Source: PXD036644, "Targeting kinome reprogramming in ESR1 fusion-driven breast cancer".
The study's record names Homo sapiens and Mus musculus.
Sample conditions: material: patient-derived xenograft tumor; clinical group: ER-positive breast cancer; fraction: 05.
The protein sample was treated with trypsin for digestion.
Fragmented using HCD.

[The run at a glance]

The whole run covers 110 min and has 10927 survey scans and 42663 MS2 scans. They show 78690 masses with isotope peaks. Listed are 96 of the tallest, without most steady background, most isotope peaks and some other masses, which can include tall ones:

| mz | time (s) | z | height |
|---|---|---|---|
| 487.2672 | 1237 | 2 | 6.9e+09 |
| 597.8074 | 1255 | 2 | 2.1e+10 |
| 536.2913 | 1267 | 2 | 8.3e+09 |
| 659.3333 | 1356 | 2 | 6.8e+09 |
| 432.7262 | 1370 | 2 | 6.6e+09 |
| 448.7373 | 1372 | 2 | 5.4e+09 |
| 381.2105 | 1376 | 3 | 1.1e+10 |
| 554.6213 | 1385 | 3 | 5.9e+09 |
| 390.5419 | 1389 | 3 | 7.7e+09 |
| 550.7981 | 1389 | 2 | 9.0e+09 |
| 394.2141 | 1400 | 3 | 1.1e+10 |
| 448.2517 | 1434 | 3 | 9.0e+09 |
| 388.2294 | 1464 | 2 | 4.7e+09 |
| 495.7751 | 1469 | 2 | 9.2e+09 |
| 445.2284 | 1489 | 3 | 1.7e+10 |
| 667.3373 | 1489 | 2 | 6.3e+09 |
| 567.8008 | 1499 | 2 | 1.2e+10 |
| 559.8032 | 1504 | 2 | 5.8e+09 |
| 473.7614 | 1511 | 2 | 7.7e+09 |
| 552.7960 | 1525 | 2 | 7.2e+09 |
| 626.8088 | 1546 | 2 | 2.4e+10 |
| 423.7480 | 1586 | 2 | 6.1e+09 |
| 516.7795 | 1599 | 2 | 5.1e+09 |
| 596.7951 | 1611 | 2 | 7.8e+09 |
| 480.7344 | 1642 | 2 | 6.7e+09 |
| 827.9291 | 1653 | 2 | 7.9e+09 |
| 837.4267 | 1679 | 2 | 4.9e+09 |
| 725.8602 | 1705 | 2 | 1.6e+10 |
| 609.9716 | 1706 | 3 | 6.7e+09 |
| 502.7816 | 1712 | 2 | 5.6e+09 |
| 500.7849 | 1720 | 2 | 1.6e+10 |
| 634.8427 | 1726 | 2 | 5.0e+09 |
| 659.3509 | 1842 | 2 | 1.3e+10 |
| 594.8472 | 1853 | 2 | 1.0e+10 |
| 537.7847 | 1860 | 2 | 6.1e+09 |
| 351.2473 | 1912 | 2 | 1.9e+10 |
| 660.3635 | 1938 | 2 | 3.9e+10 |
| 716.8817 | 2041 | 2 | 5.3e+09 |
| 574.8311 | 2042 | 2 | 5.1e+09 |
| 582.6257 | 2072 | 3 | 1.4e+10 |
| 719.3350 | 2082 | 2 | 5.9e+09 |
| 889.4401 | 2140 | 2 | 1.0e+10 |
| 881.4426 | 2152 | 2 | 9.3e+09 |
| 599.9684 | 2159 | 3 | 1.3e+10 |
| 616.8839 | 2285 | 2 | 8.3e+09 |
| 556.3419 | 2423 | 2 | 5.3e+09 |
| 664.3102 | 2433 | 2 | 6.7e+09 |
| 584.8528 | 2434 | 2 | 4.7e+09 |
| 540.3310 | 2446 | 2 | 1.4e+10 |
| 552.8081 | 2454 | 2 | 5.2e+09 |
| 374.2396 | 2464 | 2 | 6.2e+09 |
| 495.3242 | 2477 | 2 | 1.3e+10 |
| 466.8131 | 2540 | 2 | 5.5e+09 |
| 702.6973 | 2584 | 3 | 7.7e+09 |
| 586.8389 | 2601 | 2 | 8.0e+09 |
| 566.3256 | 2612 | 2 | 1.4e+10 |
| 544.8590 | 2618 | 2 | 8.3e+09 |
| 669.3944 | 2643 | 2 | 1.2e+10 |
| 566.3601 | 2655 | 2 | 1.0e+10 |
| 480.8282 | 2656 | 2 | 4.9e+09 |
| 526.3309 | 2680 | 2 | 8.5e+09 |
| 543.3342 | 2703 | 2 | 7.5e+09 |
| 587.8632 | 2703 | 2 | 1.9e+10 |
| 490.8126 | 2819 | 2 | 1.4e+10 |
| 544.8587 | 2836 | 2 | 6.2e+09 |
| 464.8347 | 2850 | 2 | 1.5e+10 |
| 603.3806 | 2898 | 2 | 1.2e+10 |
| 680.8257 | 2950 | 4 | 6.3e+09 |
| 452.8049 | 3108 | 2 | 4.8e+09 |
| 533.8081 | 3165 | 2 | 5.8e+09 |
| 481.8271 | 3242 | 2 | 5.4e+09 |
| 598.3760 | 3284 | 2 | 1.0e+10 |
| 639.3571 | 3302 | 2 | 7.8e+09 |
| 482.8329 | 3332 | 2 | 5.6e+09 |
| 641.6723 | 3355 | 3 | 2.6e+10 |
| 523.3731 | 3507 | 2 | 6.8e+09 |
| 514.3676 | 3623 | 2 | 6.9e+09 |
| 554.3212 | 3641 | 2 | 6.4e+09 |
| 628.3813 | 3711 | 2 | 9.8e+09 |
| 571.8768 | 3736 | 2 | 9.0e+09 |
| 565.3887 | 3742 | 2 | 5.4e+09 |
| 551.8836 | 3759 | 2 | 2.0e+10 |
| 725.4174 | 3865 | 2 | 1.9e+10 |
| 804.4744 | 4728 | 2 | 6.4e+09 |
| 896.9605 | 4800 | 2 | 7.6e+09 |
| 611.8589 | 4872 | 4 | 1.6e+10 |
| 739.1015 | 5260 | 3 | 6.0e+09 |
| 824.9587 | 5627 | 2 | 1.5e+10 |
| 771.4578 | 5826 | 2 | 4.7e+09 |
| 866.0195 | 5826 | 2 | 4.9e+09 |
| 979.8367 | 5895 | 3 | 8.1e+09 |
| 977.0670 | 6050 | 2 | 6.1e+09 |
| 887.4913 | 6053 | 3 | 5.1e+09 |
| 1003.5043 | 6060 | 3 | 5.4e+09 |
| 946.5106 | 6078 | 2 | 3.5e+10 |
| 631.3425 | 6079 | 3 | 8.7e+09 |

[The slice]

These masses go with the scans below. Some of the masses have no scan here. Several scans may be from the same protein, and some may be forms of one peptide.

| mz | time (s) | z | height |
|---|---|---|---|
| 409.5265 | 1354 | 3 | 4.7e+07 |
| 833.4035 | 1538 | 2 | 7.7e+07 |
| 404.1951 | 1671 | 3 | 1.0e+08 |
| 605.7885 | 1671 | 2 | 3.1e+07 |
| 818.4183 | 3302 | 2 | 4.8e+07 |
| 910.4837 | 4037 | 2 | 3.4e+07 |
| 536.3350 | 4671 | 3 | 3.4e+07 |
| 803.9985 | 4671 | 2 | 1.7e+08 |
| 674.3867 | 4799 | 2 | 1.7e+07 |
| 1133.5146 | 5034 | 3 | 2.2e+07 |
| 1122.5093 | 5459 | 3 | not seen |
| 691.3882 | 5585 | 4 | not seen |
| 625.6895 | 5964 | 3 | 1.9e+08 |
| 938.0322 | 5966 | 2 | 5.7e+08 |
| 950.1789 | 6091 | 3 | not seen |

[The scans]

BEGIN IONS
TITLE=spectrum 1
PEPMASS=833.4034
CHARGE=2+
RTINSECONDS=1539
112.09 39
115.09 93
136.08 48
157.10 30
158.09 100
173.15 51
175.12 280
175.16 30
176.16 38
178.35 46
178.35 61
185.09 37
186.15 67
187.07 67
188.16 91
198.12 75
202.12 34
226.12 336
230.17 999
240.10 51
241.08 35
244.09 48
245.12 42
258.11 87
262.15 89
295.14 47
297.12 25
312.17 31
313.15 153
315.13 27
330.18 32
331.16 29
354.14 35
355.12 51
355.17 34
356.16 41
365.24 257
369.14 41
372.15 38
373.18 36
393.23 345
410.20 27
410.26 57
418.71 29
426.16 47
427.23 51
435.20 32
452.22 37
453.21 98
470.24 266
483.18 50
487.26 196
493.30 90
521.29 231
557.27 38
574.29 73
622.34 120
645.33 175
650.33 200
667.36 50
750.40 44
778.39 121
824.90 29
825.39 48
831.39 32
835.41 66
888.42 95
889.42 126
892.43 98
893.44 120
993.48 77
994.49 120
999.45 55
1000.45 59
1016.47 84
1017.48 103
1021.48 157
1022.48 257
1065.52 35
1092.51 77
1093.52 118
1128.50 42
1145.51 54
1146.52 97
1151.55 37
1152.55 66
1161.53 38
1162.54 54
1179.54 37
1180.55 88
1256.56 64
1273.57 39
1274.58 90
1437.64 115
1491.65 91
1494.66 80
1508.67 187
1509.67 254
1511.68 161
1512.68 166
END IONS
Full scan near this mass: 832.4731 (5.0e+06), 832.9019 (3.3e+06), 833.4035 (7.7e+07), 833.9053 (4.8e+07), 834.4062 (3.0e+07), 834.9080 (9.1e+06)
Top candidate: [+229.1629]-YQEQGGEASPQSR
Posterior probability: 99%
Source protein: a variant or close relative of Drebrin-like protein (DBNL, Q9UJU6)
Assigned peaks:
  230.17 whole tag
  393.23 b1
  175.12 y1
  470.24 y4-17
  365.24 a1
  521.29 b2
  650.33 b3
  487.26 y4
  645.33 y6
  1021.48 b7
  313.15 internal SPQ
  778.39 b4
  622.34 a3
  1017.48 y10 iso1
  158.09 y1-17
  892.43 b6
  888.42 y9
  493.30 a2
  262.15 y2
  258.11 internal GEA
  1016.47 y10
  1092.51 b8
  993.48 a7
  574.29 y5
  835.41 b5
  1256.56 y12-17
  1000.45 y10-17 iso1
  999.45 y10-17
  1145.51 y11
  1162.54 b9-18 iso1
  240.10 internal GEA-18
  244.09 internal GGE
  136.08 immonium Y
  295.14 internal SPQ-18
  750.40 a4
  245.12 y2-17
  112.09 immonium R-17
  1273.57 y12
  557.27 y5-17
  372.15 internal EQGG
  1161.53 b9-18
  1151.55 a9
  1179.54 b9
  373.18 y3-17
  831.39 y8
  315.13 internal EQG
  297.12 internal EQG-18

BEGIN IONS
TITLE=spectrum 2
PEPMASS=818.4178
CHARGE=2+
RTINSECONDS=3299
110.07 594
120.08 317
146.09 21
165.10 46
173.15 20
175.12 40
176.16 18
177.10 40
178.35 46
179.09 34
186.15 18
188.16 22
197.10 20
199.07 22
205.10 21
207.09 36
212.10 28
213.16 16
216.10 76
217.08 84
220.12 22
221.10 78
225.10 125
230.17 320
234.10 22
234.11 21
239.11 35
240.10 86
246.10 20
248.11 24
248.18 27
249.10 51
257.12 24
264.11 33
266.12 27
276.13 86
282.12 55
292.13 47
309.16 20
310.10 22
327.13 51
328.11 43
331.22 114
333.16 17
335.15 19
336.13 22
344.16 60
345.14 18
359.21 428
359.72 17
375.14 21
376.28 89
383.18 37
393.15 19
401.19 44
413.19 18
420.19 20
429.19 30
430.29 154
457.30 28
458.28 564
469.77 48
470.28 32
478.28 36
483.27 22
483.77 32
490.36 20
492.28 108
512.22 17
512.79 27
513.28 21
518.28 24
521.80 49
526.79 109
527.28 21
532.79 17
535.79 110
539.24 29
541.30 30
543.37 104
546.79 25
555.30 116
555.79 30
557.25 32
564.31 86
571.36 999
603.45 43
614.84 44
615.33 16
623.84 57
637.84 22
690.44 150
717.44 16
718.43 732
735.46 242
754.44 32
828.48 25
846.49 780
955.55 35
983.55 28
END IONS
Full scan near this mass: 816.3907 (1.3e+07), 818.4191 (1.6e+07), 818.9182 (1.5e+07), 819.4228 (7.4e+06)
Top candidate: [+229.1629]-EVLFQHSGFQQS
Posterior probability: 99%
Source protein: Phosphopantothenoylcysteine decarboxylase (PPCDC, Q96CD2)
Assigned peaks:
  571.36 b3
  846.49 b5
  718.43 b4
  110.07 immonium H
  458.28 b2
  359.21 b1
  230.17 whole tag
  120.08 immonium F
  430.29 a2
  690.44 a4
  225.10 internal HS
  555.30 b8-18^2
  331.22 a1
  535.79 b7^2
  526.79 b7-18^2
  492.28 b6^2
  543.37 a3
  276.13 internal FQ
  564.31 b8^2
  217.08 y2-17
  216.10 y2-18
  344.16 y3-18
  282.12 internal HSG
  292.13 internal SGF
  177.10 internal GF-28
  207.09 internal HS-18
  955.55 a6
  264.11 internal HSG-18
  483.77 b6-17^2
  429.19 internal HSGF
  555.79 b8-17^2
  983.55 b6
  266.12 internal QH
  828.48 b5-18
  257.12 internal QQ
  637.84 b9^2
  483.27 b6-18^2
  234.11 y2
  527.28 b7-17^2
  205.10 internal GF
  197.10 internal HS-28
  420.19 internal SGFQ
  413.19 internal FQH
  345.14 y3-17
  333.16 internal GFQ
  213.16 internal VL

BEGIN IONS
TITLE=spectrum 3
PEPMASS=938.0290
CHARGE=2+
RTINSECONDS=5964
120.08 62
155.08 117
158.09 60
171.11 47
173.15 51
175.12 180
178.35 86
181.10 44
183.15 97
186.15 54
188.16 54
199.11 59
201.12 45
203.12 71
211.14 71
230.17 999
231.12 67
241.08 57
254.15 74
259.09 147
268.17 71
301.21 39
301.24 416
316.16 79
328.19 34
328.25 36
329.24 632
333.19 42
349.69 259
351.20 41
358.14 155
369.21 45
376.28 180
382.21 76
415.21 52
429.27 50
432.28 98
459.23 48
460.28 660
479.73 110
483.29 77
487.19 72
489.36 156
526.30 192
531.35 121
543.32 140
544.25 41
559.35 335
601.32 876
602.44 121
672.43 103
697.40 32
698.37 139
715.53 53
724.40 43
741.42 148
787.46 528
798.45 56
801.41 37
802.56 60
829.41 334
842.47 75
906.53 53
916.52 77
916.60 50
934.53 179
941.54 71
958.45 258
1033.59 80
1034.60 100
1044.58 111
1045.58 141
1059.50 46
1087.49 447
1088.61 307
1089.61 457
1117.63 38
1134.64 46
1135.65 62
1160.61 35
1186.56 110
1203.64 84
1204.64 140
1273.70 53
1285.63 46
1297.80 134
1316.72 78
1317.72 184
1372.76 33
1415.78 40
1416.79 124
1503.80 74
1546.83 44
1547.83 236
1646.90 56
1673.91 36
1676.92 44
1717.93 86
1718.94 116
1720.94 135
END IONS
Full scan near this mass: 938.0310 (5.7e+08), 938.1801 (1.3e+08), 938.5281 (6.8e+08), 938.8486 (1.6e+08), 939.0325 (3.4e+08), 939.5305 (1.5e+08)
Top candidate: [+229.1629]-VMVLDFVTPTPLGTR
Posterior probability: 99%
Source protein: Thioredoxin reductase 1, cytoplasmic (TXNRD1, Q16881)
Assigned peaks:
  230.17 whole tag
  460.28 b2
  329.24 b1
  787.46 b5
  301.24 a1
  559.35 b3
  1088.61 y10
  526.30 y5-17
  175.12 y1
  934.53 b6
  741.42 y7
  543.32 y5
  531.35 a3
  672.43 b4
  1034.60 b7 iso1
  432.28 a2
  1203.64 y11
  1033.59 b7
  316.16 y3-17
  1316.72 y12
  916.52 b6-18
  842.47 y8
  941.54 y9
  268.17 internal PLG
  1135.65 b8 iso1
  120.08 immonium F
  158.09 y1-17
  906.53 a6
  459.23 internal MVLD
  1134.64 b8
  369.21 internal TPLG
  1546.83 y14
  724.40 y7-17
  333.19 y3
  1415.78 y13
  328.19 internal VLD

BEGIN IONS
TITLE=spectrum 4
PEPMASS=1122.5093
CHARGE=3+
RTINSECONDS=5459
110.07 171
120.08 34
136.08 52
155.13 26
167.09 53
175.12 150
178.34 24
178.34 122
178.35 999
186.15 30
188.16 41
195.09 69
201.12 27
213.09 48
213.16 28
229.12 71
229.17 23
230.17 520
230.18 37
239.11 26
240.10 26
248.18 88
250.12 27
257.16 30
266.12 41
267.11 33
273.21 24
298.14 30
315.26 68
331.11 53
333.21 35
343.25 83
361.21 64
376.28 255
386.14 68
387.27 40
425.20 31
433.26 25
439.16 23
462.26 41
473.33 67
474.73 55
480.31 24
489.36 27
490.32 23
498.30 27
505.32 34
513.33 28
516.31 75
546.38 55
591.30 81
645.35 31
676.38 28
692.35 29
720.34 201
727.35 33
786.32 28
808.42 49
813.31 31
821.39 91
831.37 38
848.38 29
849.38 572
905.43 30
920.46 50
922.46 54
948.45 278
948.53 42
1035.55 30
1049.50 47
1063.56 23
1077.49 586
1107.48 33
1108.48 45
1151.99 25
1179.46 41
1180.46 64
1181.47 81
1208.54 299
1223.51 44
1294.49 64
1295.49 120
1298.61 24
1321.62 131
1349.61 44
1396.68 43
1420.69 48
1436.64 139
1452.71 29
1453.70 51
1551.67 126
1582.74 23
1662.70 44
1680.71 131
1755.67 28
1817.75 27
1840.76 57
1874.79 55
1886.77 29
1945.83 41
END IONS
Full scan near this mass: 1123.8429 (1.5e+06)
Top candidate: [+229.1629]-MTEEEVEMLVAGHEDSN[-17.0265]GC[+57.0215]INYEELVR
Posterior probability: 70%
Source protein: a variant or close relative of Myosin light polypeptide 6 (MYL6, P60660), if the peptide is right
Assigned peaks:
  1077.49 b7
  849.38 b5
  230.17 whole tag
  1208.54 b8
  948.45 b6
  720.34 b4
  110.07 immonium H
  175.12 y1
  1436.64 y12
  1680.71 y14
  1321.62 b9
  1551.67 y13
  821.39 a5
  591.30 b3
  516.31 y4
  229.12 internal EV
  195.09 internal GH
  361.21 b1
  1874.79 y16
  922.46 y7
  167.09 internal GH-28
  136.08 immonium Y
  920.46 a6
  808.42 y6
  1420.69 b10
  1049.50 a7
  1349.61 y11
  1662.70 y14-18
  1945.83 y17
  462.26 b2
  266.12 internal AGH
  387.27 y3
  831.37 b5-18
  333.21 a1
  267.11 internal HE
  645.35 y5
  905.43 y7-17
  257.16 y2-17
  1035.55 y8
  692.35 a4
  213.16 internal LV
  201.12 internal EV-28
  498.30 y4-18
  239.11 internal HE-28
  439.16 internal GHED

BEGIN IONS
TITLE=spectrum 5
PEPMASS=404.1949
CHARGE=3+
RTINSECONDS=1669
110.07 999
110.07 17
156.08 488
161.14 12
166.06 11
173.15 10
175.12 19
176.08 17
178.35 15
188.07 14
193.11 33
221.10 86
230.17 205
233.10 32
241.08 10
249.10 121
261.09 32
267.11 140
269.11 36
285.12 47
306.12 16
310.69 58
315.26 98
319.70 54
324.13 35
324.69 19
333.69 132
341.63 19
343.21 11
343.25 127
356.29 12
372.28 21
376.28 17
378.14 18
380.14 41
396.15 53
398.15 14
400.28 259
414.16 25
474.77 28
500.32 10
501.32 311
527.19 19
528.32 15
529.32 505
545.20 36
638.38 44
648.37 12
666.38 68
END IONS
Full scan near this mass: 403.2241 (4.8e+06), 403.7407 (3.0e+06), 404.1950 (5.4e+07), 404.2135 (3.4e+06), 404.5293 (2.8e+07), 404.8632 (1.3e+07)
Top candidate: [+229.1629]-IGEHMEEH
Posterior probability: 99%
Source protein: Thioredoxin reductase 1, cytoplasmic (TXNRD1, Q16881)
Assigned peaks:
  110.07 immonium H
  529.32 b3
  156.08 y1
  501.32 a3
  400.28 b2
  230.17 whole tag
  267.11 y2-18
  333.69 b4^2
  343.25 b1
  315.26 a1
  666.38 b4
  396.15 y3-18
  285.12 y2
  638.38 a4
  380.14 internal EHM-18
  545.20 y4
  269.11 internal HM
  324.13 internal GEH
  261.09 internal ME
  233.10 internal ME-28
  414.16 y3
  372.28 a2
  527.19 y4-18
  324.69 b4-18^2
  341.63 y5^2
  306.12 internal GEH-18
  398.15 internal EHM
  648.37 b4-18

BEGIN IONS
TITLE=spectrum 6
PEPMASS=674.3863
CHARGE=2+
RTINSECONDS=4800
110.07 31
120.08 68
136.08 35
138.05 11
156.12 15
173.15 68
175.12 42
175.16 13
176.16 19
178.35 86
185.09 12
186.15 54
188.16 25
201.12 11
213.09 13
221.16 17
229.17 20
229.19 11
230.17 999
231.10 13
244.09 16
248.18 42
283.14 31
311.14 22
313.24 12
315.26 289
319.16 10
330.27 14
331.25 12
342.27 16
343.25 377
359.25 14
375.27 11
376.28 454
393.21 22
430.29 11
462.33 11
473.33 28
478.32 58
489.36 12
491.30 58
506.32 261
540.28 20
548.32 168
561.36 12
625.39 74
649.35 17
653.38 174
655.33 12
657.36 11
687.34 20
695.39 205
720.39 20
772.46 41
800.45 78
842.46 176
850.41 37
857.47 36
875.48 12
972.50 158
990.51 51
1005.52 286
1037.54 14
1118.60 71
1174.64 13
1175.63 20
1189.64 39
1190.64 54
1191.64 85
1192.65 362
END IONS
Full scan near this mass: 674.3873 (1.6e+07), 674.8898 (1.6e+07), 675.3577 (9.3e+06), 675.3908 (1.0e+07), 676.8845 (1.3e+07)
Top candidate: [+229.1629]-IYFFGDK[+229.1629]
Posterior probability: 99%
Source protein: Phosphomannomutase 2 (PMM2, O15305)
Assigned peaks:
  230.17 whole tag
  376.28 y1
  343.25 b1
  315.26 a1
  1005.52 y6
  506.32 b2
  695.39 y4
  842.46 y5
  653.38 b3
  548.32 y3
  972.50 b6
  800.45 b4
  625.39 a3
  120.08 immonium F
  491.30 y2
  478.32 a2
  772.46 a4
  857.47 b5
  136.08 immonium Y
  283.14 internal YF-28
  311.14 internal YF
  359.25 y1-17

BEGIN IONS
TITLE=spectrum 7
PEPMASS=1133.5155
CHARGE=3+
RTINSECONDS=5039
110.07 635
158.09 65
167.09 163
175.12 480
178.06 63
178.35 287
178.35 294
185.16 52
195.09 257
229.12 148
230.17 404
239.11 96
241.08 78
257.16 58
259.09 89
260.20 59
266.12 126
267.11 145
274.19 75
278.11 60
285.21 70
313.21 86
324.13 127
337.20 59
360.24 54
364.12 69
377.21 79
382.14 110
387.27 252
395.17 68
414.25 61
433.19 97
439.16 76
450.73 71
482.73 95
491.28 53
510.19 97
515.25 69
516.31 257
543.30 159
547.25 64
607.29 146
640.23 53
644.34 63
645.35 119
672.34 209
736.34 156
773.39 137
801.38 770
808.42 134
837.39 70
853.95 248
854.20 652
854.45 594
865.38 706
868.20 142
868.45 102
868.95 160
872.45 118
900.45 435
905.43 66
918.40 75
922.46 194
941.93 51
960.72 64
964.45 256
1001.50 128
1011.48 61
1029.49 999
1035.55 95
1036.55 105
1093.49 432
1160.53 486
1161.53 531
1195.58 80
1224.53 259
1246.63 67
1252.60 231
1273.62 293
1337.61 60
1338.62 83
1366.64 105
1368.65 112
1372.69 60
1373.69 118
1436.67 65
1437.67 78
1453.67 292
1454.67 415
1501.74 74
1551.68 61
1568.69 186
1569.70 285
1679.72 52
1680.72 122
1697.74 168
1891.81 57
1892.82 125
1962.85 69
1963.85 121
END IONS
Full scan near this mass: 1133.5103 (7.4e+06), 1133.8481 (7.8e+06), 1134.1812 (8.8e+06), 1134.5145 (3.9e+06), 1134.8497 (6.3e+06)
Top candidate: [+229.1629]-M[+15.9949]TEEEVEMLVAGHEDSNGC[+57.0215]INYEELVR
Posterior probability: 99%
Source protein: a variant or close relative of Myosin light polypeptide 6 (MYL6, P60660)
Assigned peaks:
  1029.49 b7-64
  801.38 b5-64
  865.38 b5
  110.07 immonium H
  1161.53 b8-64 iso1
  1160.53 b8-64
  175.12 y1
  900.45 b6-64
  1093.49 b7
  1454.67 y12 iso1
  230.17 whole tag
  1273.62 b9-64
  1453.67 y12
  1569.70 y13 iso1
  1224.53 b8
  516.31 y4
  964.45 b6
  387.27 y3
  1252.60 y10
  672.34 b4-64
  922.46 y7
  1568.69 y13
  1697.74 y14
  543.30 b3-64
  736.34 b4
  607.29 b3
  808.42 y6
  324.13 internal GHE
  266.12 internal AGH
  1892.82 y16 iso1
  1680.72 y14-17
  1963.85 y17 iso1
  645.35 y5
  382.14 internal HED
  1366.64 y11
  1036.55 y8 iso1
  1035.55 y8
  1338.62 b9 iso1
  1195.58 y9
  377.21 b1
  1437.67 b10 iso1
  439.16 internal GHED
  274.19 y2
  837.39 a5
  1962.85 y17
  364.12 internal HED-18
  395.17 internal AGHE
  905.43 y7-17
  158.09 y1-17
  1436.67 b10
  414.25 b2-64
  1551.68 y13-17
  1372.69 b10-64
  1337.61 b9
  257.16 y2-17
  1891.81 y16
  1679.72 y14-18

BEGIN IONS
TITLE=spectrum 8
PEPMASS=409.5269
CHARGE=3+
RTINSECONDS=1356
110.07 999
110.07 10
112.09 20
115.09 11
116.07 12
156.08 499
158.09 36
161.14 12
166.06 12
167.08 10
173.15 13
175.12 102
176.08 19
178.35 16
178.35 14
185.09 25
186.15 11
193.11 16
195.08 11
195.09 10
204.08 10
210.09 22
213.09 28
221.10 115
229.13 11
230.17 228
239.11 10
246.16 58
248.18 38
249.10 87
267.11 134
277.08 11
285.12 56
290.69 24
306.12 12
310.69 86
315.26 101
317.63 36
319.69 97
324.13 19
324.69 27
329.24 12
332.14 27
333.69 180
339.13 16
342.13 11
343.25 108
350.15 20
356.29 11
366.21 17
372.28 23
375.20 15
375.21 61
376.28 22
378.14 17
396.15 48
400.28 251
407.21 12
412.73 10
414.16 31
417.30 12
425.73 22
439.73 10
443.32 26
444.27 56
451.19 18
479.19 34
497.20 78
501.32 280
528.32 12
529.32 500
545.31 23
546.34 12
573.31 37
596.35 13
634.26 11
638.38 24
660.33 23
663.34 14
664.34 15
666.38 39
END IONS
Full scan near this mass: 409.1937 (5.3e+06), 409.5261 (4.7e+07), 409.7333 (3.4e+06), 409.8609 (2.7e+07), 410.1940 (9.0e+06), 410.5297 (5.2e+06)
Compared with scan 5, this peptide measures about 16.00 Da heavier. Shared peaks include scan 5's b1, b2, b3, b4, b4^2, y1, y2 and y3.
Top candidate: [+229.1629]-IGEHM[+15.9949]EEH
Posterior probability: 99%
Source protein: Thioredoxin reductase 1, cytoplasmic (TXNRD1, Q16881)
Assigned peaks:
  110.07 immonium H
  529.32 b3
  156.08 y1
  501.32 a3
  400.28 b2
  230.17 whole tag
  333.69 b4^2
  267.11 y2-18
  343.25 b1
  315.26 a1
  497.20 y4-64
  285.12 y2
  396.15 y3-18
  666.38 b4
  414.16 y3
  324.69 b4-18^2
  638.38 a4
  372.28 a2
  324.13 internal GEH
  407.21 b5^2
  306.12 internal GEH-18
  634.26 y5-64
  277.08 internal M[+15.9949]E

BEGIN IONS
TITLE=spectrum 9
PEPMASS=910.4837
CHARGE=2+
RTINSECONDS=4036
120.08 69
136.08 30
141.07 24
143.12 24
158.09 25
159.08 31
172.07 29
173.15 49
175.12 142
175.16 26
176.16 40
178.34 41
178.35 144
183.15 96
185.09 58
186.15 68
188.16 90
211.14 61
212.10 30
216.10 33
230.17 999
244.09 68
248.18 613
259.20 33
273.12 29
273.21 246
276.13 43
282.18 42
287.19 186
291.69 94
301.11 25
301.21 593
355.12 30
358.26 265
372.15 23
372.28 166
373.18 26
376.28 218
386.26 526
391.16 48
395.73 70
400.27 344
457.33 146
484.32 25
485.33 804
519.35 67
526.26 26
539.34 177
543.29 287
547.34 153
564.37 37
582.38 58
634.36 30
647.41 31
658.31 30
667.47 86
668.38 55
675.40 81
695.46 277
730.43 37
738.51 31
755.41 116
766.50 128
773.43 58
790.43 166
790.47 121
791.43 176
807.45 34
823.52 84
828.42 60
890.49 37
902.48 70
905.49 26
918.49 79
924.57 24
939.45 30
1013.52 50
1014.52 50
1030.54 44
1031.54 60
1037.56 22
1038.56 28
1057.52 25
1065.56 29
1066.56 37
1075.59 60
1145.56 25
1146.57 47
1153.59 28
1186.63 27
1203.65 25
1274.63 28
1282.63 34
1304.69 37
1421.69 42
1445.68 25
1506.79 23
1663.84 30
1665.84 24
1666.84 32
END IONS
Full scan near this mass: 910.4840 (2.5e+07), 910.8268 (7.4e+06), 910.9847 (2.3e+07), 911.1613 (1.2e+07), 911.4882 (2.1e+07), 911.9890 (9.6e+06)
Top candidate: [+229.1629]-AVFQDQFSEYK[+229.1629]
Posterior probability: 99%
Source protein: MARVEL domain-containing protein 2 (MARVELD2, Q8N4S9)
Assigned peaks:
  230.17 whole tag
  301.21 b1
  400.27 b2
  358.26 y1-18
  273.21 a1
  376.28 y1
  539.34 y2
  372.28 a2
  790.43 b5
  547.34 b3
  755.41 y4
  675.40 b4
  918.49 b6
  902.48 y5
  120.08 immonium F
  519.35 a3
  668.38 y3
  1014.52 y6-17 iso1
  1013.52 y6-17
  391.16 internal FQD
  1030.54 y6
  1066.56 b7 iso1
  890.49 a6
  647.41 a4
  136.08 immonium Y
  1065.56 b7
  1038.56 a7 iso1
  1145.56 y7
  372.15 internal QDQ
  1037.56 a7

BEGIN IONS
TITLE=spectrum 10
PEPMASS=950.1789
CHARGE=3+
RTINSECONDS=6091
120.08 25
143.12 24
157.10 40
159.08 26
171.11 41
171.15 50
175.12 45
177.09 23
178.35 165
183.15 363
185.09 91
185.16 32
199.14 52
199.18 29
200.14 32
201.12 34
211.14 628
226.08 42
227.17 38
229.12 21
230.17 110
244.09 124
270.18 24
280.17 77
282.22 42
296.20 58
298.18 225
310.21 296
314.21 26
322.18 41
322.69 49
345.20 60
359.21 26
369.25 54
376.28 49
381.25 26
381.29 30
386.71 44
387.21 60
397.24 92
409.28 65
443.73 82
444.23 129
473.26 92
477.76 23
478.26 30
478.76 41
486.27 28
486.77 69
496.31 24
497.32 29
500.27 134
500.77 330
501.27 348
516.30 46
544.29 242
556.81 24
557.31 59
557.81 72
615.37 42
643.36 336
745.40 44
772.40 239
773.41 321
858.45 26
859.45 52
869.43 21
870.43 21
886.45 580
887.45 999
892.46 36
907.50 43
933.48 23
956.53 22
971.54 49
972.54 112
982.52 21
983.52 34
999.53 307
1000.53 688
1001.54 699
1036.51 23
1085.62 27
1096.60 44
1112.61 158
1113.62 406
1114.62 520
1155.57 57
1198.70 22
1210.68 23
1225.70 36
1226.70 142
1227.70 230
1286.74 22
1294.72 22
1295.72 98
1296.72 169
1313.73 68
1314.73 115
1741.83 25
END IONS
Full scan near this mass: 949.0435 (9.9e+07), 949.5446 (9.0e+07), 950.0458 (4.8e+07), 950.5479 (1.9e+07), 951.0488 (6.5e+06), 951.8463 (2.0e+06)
Top candidate: no peptide assigned

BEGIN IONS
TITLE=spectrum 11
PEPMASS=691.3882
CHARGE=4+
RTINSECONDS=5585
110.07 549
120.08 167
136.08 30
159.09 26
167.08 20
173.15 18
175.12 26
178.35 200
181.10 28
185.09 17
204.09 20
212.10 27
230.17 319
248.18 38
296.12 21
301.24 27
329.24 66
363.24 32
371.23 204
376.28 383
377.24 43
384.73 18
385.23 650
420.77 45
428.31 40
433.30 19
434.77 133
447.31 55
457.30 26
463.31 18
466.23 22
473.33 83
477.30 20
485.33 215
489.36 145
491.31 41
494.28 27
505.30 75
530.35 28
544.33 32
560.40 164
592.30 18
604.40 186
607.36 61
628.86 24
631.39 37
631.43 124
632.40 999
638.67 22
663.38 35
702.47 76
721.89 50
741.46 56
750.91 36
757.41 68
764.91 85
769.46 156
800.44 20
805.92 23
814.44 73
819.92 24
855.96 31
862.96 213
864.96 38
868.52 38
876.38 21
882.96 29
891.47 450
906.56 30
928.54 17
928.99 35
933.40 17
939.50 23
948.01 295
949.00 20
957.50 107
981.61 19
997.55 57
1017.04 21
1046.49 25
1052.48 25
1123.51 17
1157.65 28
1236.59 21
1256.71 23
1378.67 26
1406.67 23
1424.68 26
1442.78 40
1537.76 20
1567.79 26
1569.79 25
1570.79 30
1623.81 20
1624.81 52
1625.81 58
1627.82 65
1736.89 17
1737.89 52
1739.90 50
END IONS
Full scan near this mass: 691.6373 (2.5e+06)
Top candidate: unidentified

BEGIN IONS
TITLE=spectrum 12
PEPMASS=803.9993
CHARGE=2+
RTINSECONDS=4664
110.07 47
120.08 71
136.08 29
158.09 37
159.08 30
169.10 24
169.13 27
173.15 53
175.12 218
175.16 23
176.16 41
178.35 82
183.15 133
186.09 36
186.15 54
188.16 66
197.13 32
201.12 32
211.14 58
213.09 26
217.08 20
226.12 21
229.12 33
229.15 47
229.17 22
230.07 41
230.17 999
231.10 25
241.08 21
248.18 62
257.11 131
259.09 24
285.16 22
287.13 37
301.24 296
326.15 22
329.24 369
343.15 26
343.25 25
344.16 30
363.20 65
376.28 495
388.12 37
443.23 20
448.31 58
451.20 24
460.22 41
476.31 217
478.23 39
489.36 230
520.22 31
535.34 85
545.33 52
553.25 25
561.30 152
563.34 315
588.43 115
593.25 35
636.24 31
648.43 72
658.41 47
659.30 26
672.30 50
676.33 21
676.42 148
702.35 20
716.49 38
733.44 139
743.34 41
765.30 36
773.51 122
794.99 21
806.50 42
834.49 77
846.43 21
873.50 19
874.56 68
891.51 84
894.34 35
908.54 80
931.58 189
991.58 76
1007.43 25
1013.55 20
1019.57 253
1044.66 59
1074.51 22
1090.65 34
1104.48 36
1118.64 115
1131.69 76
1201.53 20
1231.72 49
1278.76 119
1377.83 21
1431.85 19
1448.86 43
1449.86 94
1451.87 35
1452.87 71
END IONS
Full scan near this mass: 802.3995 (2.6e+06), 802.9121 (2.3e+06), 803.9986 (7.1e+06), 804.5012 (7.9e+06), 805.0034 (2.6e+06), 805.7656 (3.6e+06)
Top candidate: [+229.1629]-VFSLGTGQVIK[+229.1629]
Posterior probability: 99%
Source protein: Peptidyl-prolyl cis-trans isomerase FKBP2 (FKBP2, P26885)
Assigned peaks:
  230.17 whole tag
  376.28 y1
  329.24 b1
  563.34 b3
  301.24 a1
  1019.57 b8
  489.36 y2
  476.31 b2
  931.58 y7
  676.42 b4
  733.44 b5
  773.51 y5
  1278.76 y10
  1118.64 b9
  588.43 y3
  535.34 a3
  891.51 b7
  834.49 b6
  1131.69 y9
  991.58 a8
  648.43 a4
  120.08 immonium F
  874.56 y6
  1044.66 y8
  448.31 a2
  545.33 b3-18
  1231.72 b10
  658.41 b4-18
  806.50 a6
  716.49 y4
  158.09 internal GQ-28
  287.13 internal TGQ
  186.09 internal GQ
  1090.65 a9
  201.12 internal SL
  159.08 internal GT
  344.16 internal GTGQ
  285.16 internal GQV
  794.99 prec-18^2
  873.50 b7-18

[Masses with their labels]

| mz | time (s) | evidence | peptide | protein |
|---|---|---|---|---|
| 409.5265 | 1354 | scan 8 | [+229.1629]-IGEHM[+15.9949]EEH | TXNRD1 |
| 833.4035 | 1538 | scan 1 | [+229.1629]-YQEQGGEASPQSR | a variant or close relative of DBNL |
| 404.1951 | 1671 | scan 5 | [+229.1629]-IGEHMEEH | TXNRD1 |
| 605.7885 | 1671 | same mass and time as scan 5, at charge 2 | [+229.1629]-IGEHMEEH | TXNRD1 |
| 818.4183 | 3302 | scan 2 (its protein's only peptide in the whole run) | [+229.1629]-EVLFQHSGFQQS | PPCDC (rests on one peptide) |
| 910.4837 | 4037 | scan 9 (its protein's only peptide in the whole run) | [+229.1629]-AVFQDQFSEYK[+229.1629] | MARVELD2 (rests on one peptide) |
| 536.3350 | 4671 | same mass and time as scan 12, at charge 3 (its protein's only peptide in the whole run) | [+229.1629]-VFSLGTGQVIK[+229.1629] | FKBP2 (rests on one peptide) |
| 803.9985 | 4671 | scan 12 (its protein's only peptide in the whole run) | [+229.1629]-VFSLGTGQVIK[+229.1629] | FKBP2 (rests on one peptide) |
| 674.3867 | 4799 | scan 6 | [+229.1629]-IYFFGDK[+229.1629] | PMM2 |
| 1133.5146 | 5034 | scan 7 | [+229.1629]-M[+15.9949]TEEEVEMLVAGHEDSNGC[+57.0215]INYEELVR | a variant or close relative of MYL6 |
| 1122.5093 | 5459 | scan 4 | [+229.1629]-MTEEEVEMLVAGHEDSN[-17.0265]GC[+57.0215]INYEELVR (uncertain) | a variant or close relative of MYL6, if the peptide is right |
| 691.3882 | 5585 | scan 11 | unknown | - |
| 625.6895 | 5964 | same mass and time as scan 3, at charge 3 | [+229.1629]-VMVLDFVTPTPLGTR | TXNRD1 |
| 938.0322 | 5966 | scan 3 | [+229.1629]-VMVLDFVTPTPLGTR | TXNRD1 |
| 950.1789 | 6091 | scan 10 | unknown | - |

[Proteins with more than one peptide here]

- Scans 3, 5 and 8: 2 peptides of Thioredoxin reductase 1, cytoplasmic (TXNRD1, Q16881). These scans cover residues 188-202 and 386-393 of its 649 residues.